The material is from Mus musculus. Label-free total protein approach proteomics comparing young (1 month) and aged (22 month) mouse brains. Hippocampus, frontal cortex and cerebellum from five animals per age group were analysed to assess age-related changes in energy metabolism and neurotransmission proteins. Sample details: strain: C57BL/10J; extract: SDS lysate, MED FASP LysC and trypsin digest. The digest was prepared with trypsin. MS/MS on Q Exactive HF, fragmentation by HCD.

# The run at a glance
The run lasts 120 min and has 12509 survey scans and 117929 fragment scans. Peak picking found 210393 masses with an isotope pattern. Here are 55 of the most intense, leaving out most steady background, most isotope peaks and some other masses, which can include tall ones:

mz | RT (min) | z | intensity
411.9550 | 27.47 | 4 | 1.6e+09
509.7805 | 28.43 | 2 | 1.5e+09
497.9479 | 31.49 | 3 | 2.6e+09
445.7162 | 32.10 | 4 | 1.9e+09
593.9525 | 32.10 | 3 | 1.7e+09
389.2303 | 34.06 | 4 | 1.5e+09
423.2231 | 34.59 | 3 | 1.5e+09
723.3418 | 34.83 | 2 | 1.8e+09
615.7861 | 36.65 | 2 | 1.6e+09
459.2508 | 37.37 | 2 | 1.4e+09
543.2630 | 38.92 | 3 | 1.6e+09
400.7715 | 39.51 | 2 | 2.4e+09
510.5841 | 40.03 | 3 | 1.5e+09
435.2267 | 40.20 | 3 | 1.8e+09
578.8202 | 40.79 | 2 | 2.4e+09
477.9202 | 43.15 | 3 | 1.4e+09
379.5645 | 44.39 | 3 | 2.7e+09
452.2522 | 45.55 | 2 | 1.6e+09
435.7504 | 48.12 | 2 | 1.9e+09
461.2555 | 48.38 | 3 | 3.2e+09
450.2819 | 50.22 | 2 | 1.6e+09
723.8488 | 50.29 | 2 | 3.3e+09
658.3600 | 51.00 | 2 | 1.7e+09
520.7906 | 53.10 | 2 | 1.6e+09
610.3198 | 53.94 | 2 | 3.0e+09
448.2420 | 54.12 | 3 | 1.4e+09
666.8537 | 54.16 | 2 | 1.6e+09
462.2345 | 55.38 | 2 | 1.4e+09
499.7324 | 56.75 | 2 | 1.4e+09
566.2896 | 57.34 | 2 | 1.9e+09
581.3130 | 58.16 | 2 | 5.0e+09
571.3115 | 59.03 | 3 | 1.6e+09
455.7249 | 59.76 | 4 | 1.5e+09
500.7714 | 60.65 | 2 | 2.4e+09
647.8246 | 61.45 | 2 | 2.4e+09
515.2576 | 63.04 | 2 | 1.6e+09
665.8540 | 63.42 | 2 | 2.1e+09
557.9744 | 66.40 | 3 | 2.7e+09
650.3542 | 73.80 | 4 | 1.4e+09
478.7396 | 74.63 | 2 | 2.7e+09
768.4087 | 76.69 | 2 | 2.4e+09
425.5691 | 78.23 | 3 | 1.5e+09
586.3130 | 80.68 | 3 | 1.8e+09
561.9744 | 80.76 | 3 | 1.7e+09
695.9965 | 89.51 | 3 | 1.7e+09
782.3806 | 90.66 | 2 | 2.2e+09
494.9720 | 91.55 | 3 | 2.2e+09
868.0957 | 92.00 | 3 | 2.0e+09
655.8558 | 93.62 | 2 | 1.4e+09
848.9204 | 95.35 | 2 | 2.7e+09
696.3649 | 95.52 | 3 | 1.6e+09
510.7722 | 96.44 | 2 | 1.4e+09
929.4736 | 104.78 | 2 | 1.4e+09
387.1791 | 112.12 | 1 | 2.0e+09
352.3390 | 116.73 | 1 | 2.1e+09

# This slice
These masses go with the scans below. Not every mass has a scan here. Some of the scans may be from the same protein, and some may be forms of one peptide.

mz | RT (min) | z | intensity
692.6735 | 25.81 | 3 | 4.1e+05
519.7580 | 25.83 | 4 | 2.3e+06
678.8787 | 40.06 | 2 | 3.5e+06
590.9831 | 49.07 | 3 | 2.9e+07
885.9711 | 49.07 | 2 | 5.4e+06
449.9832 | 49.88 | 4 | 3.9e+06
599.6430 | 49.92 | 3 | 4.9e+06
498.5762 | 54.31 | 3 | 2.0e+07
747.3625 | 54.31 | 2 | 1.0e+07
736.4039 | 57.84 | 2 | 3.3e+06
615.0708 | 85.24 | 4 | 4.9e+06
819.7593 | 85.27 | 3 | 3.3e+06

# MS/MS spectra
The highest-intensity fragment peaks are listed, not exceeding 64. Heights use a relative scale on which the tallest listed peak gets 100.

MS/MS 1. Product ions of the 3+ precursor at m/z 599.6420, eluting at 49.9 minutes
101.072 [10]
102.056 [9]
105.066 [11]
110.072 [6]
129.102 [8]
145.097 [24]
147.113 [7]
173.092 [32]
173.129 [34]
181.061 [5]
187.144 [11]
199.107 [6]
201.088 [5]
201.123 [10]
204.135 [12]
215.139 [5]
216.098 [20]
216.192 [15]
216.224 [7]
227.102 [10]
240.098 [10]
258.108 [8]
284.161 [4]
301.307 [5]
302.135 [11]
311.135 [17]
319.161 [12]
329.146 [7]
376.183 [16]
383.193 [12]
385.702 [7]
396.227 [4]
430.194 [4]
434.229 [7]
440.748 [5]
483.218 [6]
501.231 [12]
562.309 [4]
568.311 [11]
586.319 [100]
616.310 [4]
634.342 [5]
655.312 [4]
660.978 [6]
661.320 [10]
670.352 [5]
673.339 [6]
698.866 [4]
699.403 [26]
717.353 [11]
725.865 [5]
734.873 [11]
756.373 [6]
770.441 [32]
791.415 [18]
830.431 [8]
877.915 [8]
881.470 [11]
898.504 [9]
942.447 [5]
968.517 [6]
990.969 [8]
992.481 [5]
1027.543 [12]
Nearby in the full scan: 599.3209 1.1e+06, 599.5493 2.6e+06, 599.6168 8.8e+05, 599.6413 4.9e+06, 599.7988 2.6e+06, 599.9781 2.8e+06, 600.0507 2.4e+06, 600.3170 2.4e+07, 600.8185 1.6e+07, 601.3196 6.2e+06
Possible sequences: {"SQLEEELGTAHRELGK": "90%"}
From: Liprin-alpha-3 (Ppfia3, P60469)
Peak annotations:
| m/z | ion |
|---|---|
| 101.072 | imm. Q |
| 102.056 | imm. E |
| 110.072 | imm. H |
| 129.102 | y1-H2O |
| 147.113 | y1 |
| 204.135 | y2 |
| 216.098 | b2 |
| 670.352 | y12^2+ |
| 725.865 | y13-H2O^2+ |
| 734.873 | y13^2+ |
| 791.415 | y14^2+ |

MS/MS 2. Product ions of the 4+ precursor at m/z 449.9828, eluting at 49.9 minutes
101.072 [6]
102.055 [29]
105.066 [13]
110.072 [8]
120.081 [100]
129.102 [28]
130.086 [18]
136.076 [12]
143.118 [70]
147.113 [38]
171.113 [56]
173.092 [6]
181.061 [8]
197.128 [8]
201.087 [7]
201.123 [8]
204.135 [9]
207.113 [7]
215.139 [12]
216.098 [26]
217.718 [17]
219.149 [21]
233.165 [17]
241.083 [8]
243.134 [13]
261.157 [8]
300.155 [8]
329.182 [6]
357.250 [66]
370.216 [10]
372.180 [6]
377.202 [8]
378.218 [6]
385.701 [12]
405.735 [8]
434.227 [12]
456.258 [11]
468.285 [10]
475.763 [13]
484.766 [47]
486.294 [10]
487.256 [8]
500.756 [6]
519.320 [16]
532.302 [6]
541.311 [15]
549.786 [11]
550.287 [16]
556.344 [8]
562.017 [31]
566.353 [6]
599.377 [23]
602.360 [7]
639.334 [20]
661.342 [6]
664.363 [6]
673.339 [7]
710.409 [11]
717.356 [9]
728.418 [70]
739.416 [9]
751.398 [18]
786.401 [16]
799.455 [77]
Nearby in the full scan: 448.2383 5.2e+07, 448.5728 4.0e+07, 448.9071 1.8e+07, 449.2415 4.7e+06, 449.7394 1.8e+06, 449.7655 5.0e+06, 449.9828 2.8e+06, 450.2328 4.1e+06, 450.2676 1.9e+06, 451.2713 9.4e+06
Same neutral mass as scan 1, in a different charge state and at about the same time. Recurring here: scan 1's b2, y1 and y2.
Possible sequences: {"SQLEEELGTAHRELGK": "99%"}
From: Liprin-alpha-3 (Ppfia3, P60469)
Peak annotations:
| m/z | ion |
|---|---|
| 101.072 | imm. Q |
| 102.055 | imm. E |
| 110.072 | imm. H |
| 129.102 | y1-H2O |
| 130.086 | y1-NH3 |
| 147.113 | y1 |
| 204.135 | y2 |
| 216.098 | b2 |
| 329.182 | b3 |
| 370.216 | y6^2+ |
| 405.735 | y7^2+ |
| 456.258 | y8^2+ |
| 475.763 | y9-H2O^2+ |
| 484.766 | y9^2+ |
| 532.302 | y10-H2O^2+ |
| 541.311 | y10^2+ |
| 602.360 | y5 |
| 661.342 | y12-H2O^2+ |
| 739.416 | y6 |

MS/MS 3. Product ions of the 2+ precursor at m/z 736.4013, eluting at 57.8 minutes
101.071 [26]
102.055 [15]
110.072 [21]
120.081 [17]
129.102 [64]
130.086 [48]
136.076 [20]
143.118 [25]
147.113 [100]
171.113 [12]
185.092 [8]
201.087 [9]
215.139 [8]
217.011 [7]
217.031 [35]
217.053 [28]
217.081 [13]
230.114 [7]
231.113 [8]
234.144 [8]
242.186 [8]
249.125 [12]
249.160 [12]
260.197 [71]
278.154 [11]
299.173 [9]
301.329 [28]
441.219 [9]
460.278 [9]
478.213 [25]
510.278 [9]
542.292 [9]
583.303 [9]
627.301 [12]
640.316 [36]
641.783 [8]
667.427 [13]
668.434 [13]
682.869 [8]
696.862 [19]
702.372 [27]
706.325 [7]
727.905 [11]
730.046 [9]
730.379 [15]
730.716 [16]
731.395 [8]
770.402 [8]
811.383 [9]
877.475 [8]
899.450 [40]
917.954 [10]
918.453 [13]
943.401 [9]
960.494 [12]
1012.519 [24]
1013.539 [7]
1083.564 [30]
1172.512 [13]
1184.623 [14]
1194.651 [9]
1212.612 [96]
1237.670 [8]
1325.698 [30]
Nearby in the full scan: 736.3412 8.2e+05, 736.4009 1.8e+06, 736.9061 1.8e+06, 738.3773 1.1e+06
Possible sequences: {"LLEREEEIAELK": "99%"}
From: Liprin-alpha-3 (Ppfia3, P60469)
Peak annotations:
| m/z | ion |
|---|---|
| 102.055 | imm. E |
| 129.102 | y1-H2O |
| 130.086 | y1-NH3 |
| 147.113 | y1 |
| 242.186 | y2-H2O |
| 260.197 | y2 |
| 441.219 | b7-H2O^2+ |
| 460.278 | y4 |
| 542.292 | b9^2+ |
| 727.905 | precursor-NH3^2+ |
| 770.402 | b6 |
| 899.450 | b7 |
| 960.494 | y8 |
| 1012.519 | b8 |
| 1083.564 | b9 |
| 1184.623 | a10 |
| 1212.612 | b10 |
| 1325.698 | b11 |

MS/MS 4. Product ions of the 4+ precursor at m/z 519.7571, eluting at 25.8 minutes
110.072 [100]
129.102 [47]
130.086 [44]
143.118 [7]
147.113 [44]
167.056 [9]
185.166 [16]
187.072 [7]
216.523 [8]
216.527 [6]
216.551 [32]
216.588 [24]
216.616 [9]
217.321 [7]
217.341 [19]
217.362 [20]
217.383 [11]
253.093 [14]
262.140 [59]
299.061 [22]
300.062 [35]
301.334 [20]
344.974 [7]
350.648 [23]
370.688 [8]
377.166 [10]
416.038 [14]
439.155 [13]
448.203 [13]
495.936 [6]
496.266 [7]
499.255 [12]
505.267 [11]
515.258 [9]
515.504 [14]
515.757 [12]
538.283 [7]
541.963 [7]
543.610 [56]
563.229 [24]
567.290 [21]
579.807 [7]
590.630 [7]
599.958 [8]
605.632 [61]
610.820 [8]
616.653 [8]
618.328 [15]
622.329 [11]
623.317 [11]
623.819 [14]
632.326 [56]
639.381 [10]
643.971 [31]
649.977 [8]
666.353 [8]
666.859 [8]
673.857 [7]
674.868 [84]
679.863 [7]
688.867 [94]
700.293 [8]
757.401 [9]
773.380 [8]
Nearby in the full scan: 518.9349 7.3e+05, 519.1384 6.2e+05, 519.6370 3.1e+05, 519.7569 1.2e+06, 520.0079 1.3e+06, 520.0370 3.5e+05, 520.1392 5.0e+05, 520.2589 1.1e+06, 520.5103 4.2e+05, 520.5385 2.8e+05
Possible sequences: {"RYLSAQREATSLHDAN[Deamidated]DK": "90%"}
From: Liprin-alpha-3 (Ppfia3, P60469)
Peak annotations:
| m/z | ion |
|---|---|
| 110.072 | imm. H |
| 129.102 | y1-H2O |
| 130.086 | y1-NH3 |
| 147.113 | y1 |
| 187.072 | internal DA |
| 253.093 | internal HD |
| 262.140 | y2 |
| 350.648 | y6^2+ |
| 377.166 | y3 |
| 439.155 | internal HDAN[Deamidated] |
| 448.203 | y4 |
| 505.267 | b13^3+ |
| 515.258 | precursor-H2O^4+ |
| 515.504 | precursor-NH3^4+ |
| 515.757 | precursor-NH3^4+ iso1 |
| 538.283 | b9^2+ |
| 543.610 | b14^3+ |
| 563.229 | y5 |
| 567.290 | b15^3+ |
| 579.807 | b10-H2O^2+ |
| 605.632 | b16^3+ |
| 623.317 | b11-H2O^2+ |
| 623.819 | b11-NH3^2+ |
| 632.326 | b11^2+ |
| 643.971 | b17^3+ |
| 679.863 | b12-H2O^2+ |
| 688.867 | b12^2+ |
| 700.293 | y6 |
| 757.401 | b13^2+ |

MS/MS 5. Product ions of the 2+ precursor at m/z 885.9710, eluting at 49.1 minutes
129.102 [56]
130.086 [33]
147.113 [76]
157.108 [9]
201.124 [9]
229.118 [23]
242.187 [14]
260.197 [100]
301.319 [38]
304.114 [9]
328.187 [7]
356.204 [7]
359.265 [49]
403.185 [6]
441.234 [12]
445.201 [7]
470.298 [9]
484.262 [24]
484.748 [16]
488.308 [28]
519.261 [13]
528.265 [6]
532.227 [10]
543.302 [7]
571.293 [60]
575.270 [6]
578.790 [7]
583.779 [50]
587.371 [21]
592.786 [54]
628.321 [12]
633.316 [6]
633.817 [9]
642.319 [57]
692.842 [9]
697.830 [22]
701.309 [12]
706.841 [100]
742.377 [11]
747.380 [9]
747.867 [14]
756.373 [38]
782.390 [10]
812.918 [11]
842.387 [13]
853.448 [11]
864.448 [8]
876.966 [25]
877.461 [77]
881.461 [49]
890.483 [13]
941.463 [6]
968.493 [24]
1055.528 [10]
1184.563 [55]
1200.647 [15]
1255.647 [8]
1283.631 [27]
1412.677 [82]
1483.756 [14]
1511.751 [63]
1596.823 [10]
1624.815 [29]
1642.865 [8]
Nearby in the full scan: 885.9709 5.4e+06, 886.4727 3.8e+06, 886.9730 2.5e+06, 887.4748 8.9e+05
Possible sequences: {"RQAQSPGGVSSEVEVLK": "99%"}
From: Liprin-alpha-3 (Ppfia3, P60469)
Peak annotations:
| m/z | ion |
|---|---|
| 129.102 | y1-H2O |
| 130.086 | y1-NH3 |
| 147.113 | y1 |
| 201.124 | internal EV-CO |
| 229.118 | internal EV |
| 242.187 | y2-H2O |
| 260.197 | y2 |
| 304.114 | internal SSE |
| 328.187 | internal VEV |
| 356.204 | b3 |
| 359.265 | y3 |
| 403.185 | internal VSSE |
| 441.234 | b9^2+ |
| 470.298 | y4-H2O |
| 484.262 | b4 |
| 484.748 | b10^2+ |
| 488.308 | y4 |
| 519.261 | b11-H2O^2+ |
| 528.265 | b11^2+ |
| 543.302 | a5 |
| 571.293 | b5 |
| 583.779 | b12-H2O^2+ |
| 587.371 | y5 |
| 592.786 | b12^2+ |
| 633.316 | b13-H2O^2+ |
| 633.817 | b13-H2O^2+ iso1 |
| 642.319 | b13^2+ |
| 697.830 | b14-H2O^2+ |
| 706.841 | b14^2+ |
| 747.867 | b15-NH3^2+ |
| 756.373 | b15^2+ |
| 782.390 | b8 |
| 812.918 | b16^2+ |
| 876.966 | precursor-H2O^2+ |
| 877.461 | precursor-NH3^2+ |
| 881.461 | b9 |
| 890.483 | y8 |
| 968.493 | b10 |
| 1055.528 | b11 |
| 1184.563 | b12 |
| 1200.647 | y12 |
| 1283.631 | b13 |
| 1412.677 | b14 |
| 1483.756 | a15 |
| 1511.751 | b15 |
| 1596.823 | y16-H2O |
| 1624.815 | b16 |

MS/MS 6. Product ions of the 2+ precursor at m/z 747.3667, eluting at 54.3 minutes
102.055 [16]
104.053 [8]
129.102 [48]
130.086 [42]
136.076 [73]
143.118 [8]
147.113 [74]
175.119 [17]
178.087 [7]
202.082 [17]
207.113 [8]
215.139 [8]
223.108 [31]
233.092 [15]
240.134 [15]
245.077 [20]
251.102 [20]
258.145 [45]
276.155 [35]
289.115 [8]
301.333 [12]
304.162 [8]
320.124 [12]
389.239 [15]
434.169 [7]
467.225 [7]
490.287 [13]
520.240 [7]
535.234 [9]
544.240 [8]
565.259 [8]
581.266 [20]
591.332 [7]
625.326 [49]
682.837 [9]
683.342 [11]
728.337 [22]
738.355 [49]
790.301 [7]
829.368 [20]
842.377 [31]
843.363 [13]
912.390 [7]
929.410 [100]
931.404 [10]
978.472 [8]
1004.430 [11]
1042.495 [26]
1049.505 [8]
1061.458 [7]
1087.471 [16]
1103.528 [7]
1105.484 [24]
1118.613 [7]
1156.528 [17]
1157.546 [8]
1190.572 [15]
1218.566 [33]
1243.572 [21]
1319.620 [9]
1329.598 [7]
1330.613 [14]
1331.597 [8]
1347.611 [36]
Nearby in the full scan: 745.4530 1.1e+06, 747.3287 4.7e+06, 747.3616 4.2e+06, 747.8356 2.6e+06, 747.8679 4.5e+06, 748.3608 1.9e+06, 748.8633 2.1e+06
Possible sequences: {"EDMEERITTLEK": "90%"}
From: Liprin-alpha-3 (Ppfia3, P60469) (or a close relative)
Peak annotations:
| m/z | ion |
|---|---|
| 102.055 | a1 |
| 104.053 | imm. M |
| 129.102 | y1-H2O |
| 130.086 | y1-NH3 |
| 147.113 | y1 |
| 215.139 | internal IT |
| 245.077 | b2 |
| 258.145 | y2-H2O |
| 276.155 | y2 |
| 389.239 | y3 |
| 490.287 | y4 |
| 544.240 | b9-H2O^2+ |
| 591.332 | y5 |
| 625.326 | y10^2+ |
| 682.837 | y11^2+ |
| 683.342 | y11^2+ iso1 |
| 738.355 | precursor-H2O^2+ |
| 790.301 | b6 |
| 1004.430 | b8 |
| 1087.471 | b9-H2O |
| 1105.484 | b9 |
| 1118.613 | y9 |
| 1190.572 | a10 |
| 1218.566 | b10 |
| 1319.620 | a11 |
| 1329.598 | b11-H2O |
| 1347.611 | b11 |
Looks chimeric with: YSSNLSNFNYER, 2+, precursor 747.34. Ions: y1 175.119, b2 251.102, y2 304.162, y3 467.225, b5 565.259, y4 581.266, y5 728.337, y6 842.377, y7 929.410, y8 1042.495, y10 1243.572

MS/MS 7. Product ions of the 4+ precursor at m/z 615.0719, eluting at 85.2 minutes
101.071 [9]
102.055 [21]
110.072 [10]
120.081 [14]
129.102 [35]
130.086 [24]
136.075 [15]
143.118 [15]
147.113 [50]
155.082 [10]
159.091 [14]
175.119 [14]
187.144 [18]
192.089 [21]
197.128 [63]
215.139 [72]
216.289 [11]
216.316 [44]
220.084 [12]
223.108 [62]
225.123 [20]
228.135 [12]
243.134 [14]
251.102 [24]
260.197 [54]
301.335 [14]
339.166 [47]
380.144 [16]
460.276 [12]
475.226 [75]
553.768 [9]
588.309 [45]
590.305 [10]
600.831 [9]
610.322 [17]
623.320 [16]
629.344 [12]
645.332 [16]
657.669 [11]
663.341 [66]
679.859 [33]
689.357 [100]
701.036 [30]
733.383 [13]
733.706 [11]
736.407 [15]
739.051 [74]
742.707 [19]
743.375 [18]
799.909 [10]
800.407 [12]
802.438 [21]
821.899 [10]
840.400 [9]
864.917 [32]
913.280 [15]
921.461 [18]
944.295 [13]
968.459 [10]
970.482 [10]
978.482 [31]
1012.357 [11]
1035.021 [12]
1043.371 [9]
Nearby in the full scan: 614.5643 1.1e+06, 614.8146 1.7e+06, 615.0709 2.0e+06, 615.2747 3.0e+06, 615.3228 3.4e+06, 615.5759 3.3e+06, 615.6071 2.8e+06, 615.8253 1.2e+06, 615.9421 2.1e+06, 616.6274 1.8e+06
Relative to scan 3, this peptide measures about 985.47 Da heavier. Shared peaks include scan 3's y1, y2 and y4. Shifted by that mass, divided by the ion's charge: scan 3's b9^2+ to 1035.021 (b17^2+ here).
Possible sequences: {"ELNLCREQLLEREEEIAELK": "99%"}
From: Liprin-alpha-3 (Ppfia3, P60469)
Peak annotations:
| m/z | ion |
|---|---|
| 101.071 | imm. Q |
| 102.055 | a1 |
| 129.102 | y1-H2O |
| 130.086 | y1-NH3 |
| 147.113 | y1 |
| 215.139 | a2 |
| 225.123 | b2-H2O |
| 243.134 | b2 |
| 260.197 | y2 |
| 339.166 | b3-H2O |
| 460.276 | y4 |
| 623.320 | y10^2+ |
| 663.341 | y16^3+ |
| 679.859 | y11^2+ |
| 701.036 | y17^3+ |
| 736.407 | y12^2+ |
| 739.051 | y18^3+ |
| 840.400 | b7-H2O |
| 968.459 | b8-H2O |
| 1035.021 | b17^2+ |

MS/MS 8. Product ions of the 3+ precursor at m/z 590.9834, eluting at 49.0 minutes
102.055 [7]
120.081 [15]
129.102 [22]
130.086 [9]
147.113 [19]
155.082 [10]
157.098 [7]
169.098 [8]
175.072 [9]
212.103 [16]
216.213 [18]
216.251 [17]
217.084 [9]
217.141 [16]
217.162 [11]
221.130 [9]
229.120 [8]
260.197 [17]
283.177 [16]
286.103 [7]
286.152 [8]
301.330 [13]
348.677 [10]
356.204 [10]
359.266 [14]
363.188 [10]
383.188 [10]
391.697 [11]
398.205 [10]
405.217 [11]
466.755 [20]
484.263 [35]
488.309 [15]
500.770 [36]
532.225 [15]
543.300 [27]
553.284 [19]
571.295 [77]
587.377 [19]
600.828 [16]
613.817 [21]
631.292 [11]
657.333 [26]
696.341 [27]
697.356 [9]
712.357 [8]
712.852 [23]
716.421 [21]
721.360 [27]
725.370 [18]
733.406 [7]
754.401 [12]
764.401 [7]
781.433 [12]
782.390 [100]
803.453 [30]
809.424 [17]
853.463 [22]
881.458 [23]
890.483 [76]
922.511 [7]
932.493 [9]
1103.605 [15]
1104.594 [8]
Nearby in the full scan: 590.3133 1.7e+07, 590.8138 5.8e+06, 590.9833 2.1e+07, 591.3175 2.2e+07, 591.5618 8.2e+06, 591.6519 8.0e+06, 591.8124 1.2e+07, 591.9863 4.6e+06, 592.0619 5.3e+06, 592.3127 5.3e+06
The same neutral mass as scan 5, in a different charge state and at about the same time. Shared peaks include scan 5's b8, b9, y1, y2, y3, y4, y5 and y8.
Possible sequences: {"RQAQSPGGVSSEVEVLK": "99%"}
From: Liprin-alpha-3 (Ppfia3, P60469)
Peak annotations:
| m/z | ion |
|---|---|
| 102.055 | imm. E |
| 129.102 | y1-H2O |
| 130.086 | y1-NH3 |
| 147.113 | y1 |
| 155.082 | internal PG |
| 157.098 | internal GV |
| 175.072 | internal SS |
| 212.103 | internal PGG |
| 217.084 | internal SE |
| 229.120 | internal EV |
| 260.197 | y2 |
| 286.152 | b5^2+ |
| 356.204 | b3 |
| 359.266 | y3 |
| 363.188 | b7^2+ |
| 383.188 | b8-NH3^2+ |
| 391.697 | b8^2+ |
| 398.205 | internal PGGVS |
| 484.263 | b4 |
| 488.309 | y4 |
| 543.300 | y11-H2O^2+ |
| 553.284 | b5-H2O |
| 571.295 | b5 |
| 587.377 | y5 |
| 600.828 | y12^2+ |
| 716.421 | y6 |
| 725.370 | b7 |
| 754.401 | a8 |
| 782.390 | b8 |
| 803.453 | y7 |
| 853.463 | a9 |
| 881.458 | b9 |
| 890.483 | y8 |
| 1103.605 | y11 |

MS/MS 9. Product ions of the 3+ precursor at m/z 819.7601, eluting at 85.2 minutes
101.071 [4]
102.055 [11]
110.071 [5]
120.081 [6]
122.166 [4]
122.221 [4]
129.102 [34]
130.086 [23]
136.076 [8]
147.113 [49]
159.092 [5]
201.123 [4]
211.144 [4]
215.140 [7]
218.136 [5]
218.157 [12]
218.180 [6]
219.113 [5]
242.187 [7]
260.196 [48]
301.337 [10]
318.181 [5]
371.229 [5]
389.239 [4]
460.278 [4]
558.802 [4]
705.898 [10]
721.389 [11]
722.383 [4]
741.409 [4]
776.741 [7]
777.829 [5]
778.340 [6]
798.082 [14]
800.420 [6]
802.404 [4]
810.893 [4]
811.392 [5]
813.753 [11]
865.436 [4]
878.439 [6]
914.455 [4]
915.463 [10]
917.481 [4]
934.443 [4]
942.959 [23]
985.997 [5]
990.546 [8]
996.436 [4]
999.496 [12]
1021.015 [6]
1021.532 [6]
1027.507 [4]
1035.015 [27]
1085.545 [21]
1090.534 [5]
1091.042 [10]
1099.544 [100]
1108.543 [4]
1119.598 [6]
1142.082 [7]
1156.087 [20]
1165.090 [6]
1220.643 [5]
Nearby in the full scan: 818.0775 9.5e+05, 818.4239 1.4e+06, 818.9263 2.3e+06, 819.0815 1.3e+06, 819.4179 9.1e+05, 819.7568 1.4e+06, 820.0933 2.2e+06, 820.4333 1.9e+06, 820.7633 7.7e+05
Same neutral mass as scan 7, in a different charge state and at about the same time. Recurring here: scan 7's b17^2+, y1, y2 and y4.
Possible sequences: {"ELNLCREQLLEREEEIAELK": "90%"}
From: Liprin-alpha-3 (Ppfia3, P60469)
Peak annotations:
| m/z | ion |
|---|---|
| 101.071 | imm. Q |
| 102.055 | a1 |
| 129.102 | y1-H2O |
| 130.086 | y1-NH3 |
| 147.113 | y1 |
| 215.140 | a2 |
| 242.187 | y2-H2O |
| 260.196 | y2 |
| 371.229 | y3-H2O |
| 389.239 | y3 |
| 460.278 | y4 |
| 558.802 | y9^2+ |
| 776.741 | y19^3+ |
| 800.420 | y13^2+ |
| 813.753 | precursor-H2O^3+ |
| 878.439 | b14^2+ |
| 934.443 | b15-NH3^2+ |
| 942.959 | b15^2+ |
| 985.997 | y16-NH3^2+ |
| 999.496 | b16^2+ |
| 1035.015 | b17^2+ |
| 1090.534 | b18-H2O^2+ |
| 1091.042 | b18-NH3^2+ |
| 1099.544 | b9 |
| 1156.087 | b19^2+ |

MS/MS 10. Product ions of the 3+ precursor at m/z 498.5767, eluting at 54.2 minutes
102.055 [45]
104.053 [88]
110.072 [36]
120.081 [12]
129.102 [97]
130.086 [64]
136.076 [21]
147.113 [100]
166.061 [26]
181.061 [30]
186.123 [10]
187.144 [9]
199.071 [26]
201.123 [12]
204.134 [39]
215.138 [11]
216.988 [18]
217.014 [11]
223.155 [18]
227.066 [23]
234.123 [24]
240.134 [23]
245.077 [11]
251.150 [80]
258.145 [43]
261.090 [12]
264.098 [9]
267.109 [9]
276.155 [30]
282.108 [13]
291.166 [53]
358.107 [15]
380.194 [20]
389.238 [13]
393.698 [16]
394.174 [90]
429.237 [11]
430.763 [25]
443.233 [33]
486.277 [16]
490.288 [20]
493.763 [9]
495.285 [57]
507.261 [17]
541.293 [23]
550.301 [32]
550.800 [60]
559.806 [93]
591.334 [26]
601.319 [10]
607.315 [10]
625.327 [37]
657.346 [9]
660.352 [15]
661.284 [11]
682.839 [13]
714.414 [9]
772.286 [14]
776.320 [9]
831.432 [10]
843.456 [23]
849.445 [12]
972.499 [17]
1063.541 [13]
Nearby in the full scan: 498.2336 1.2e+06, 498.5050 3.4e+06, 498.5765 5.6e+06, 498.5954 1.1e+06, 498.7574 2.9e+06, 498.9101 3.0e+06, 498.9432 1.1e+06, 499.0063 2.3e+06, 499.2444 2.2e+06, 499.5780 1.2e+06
Same neutral mass as scan 6, at another charge and at about the same time. Shared peaks include scan 6's b2, y1, y2, y3, y4, y5, y10^2+ and y11^2+.
Possible sequences: {"EDMEERITTLEK": "99%"}
From: Liprin-alpha-3 (Ppfia3, P60469) (or a close relative)
Peak annotations:
| m/z | ion |
|---|---|
| 102.055 | a1 |
| 104.053 | imm. M |
| 129.102 | y1-H2O |
| 130.086 | y1-NH3 |
| 147.113 | y1 |
| 187.144 | internal IT-CO |
| 215.138 | internal IT |
| 227.066 | b2-H2O |
| 245.077 | b2 |
| 258.145 | y2-H2O |
| 261.090 | internal ME |
| 276.155 | y2 |
| 358.107 | b3-H2O |
| 389.238 | y3 |
| 430.763 | y7^2+ |
| 486.277 | y8-H2O^2+ |
| 490.288 | y4 |
| 495.285 | y8^2+ |
| 550.800 | y9-H2O^2+ |
| 559.806 | y9^2+ |
| 591.334 | y5 |
| 625.327 | y10^2+ |
| 682.839 | y11^2+ |
| 772.286 | b6-H2O |
Looks chimeric with: LHEYSRVITVDGNICSGK, 4+, precursor 498.51. Ions: y2 204.134, b2 251.150, y3 291.166, b3 380.194, y4 394.174, y5 507.261

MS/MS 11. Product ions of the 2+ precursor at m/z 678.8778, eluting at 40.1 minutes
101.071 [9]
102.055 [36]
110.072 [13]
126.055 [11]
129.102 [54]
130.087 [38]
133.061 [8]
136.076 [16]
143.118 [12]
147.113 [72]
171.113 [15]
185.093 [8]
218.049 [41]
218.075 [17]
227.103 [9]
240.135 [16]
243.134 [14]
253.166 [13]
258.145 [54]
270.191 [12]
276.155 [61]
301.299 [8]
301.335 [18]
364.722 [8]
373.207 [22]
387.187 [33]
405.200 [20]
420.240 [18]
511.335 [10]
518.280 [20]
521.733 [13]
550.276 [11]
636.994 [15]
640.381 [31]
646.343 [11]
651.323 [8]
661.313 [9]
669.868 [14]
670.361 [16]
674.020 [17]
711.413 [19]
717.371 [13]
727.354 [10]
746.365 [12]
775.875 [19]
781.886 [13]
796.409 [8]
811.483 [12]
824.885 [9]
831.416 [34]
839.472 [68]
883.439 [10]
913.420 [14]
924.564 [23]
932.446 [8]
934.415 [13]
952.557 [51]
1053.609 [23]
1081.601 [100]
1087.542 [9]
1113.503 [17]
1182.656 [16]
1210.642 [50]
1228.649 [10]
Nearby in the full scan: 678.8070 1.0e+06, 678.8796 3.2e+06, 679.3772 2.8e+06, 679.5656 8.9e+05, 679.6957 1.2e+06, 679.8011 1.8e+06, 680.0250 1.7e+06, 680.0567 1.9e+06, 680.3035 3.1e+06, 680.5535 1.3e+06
Possible sequences: {"LRQLEAQLEEK": "99%"}
From: Liprin-alpha-3 (Ppfia3, P60469)
Peak annotations:
| m/z | ion |
|---|---|
| 101.071 | imm. Q |
| 102.055 | imm. E |
| 129.102 | y1-H2O |
| 130.087 | y1-NH3 |
| 147.113 | y1 |
| 243.134 | internal LE |
| 253.166 | b2-NH3 |
| 258.145 | y2-H2O |
| 270.191 | b2 |
| 276.155 | y2 |
| 387.187 | y3-H2O |
| 405.200 | y3 |
| 420.240 | b7^2+ |
| 511.335 | b4 |
| 518.280 | y4 |
| 640.381 | b5 |
| 646.343 | y5 |
| 669.868 | precursor-H2O^2+ |
| 670.361 | precursor-NH3^2+ |
| 711.413 | b6 |
| 717.371 | y6 |
| 811.483 | a7 |
| 839.472 | b7 |
| 924.564 | a8 |
| 952.557 | b8 |
| 1053.609 | a9 |
| 1081.601 | b9 |
| 1210.642 | b10 |

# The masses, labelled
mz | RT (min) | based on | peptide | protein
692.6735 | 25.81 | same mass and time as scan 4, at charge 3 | RYLSAQREATSLHDAN[Deamidated]DK | Ppfia3
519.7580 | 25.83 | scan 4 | RYLSAQREATSLHDAN[Deamidated]DK | Ppfia3
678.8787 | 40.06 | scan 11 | LRQLEAQLEEK | Ppfia3
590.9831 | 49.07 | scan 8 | RQAQSPGGVSSEVEVLK | Ppfia3
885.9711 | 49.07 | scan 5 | RQAQSPGGVSSEVEVLK | Ppfia3
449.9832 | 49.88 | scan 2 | SQLEEELGTAHRELGK | Ppfia3
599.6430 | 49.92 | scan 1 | SQLEEELGTAHRELGK | Ppfia3
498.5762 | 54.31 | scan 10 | EDMEERITTLEK | Ppfia3 (or a close relative)
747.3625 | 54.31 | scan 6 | EDMEERITTLEK | Ppfia3 (or a close relative)
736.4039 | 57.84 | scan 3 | LLEREEEIAELK | Ppfia3
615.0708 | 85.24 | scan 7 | ELNLCREQLLEREEEIAELK | Ppfia3
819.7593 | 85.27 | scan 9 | ELNLCREQLLEREEEIAELK | Ppfia3

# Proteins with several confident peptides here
- Scans 1, 2, 3, 4, 5, 6, 7, 8, 9, 10 and 11: 7 peptides of Liprin-alpha-3 (Ppfia3, P60469). These scans cover residues 88-107, 138-154, 264-279, 299-328 and 399-409 of its 1194 residues. 1 of the peptides could also come from a close relative.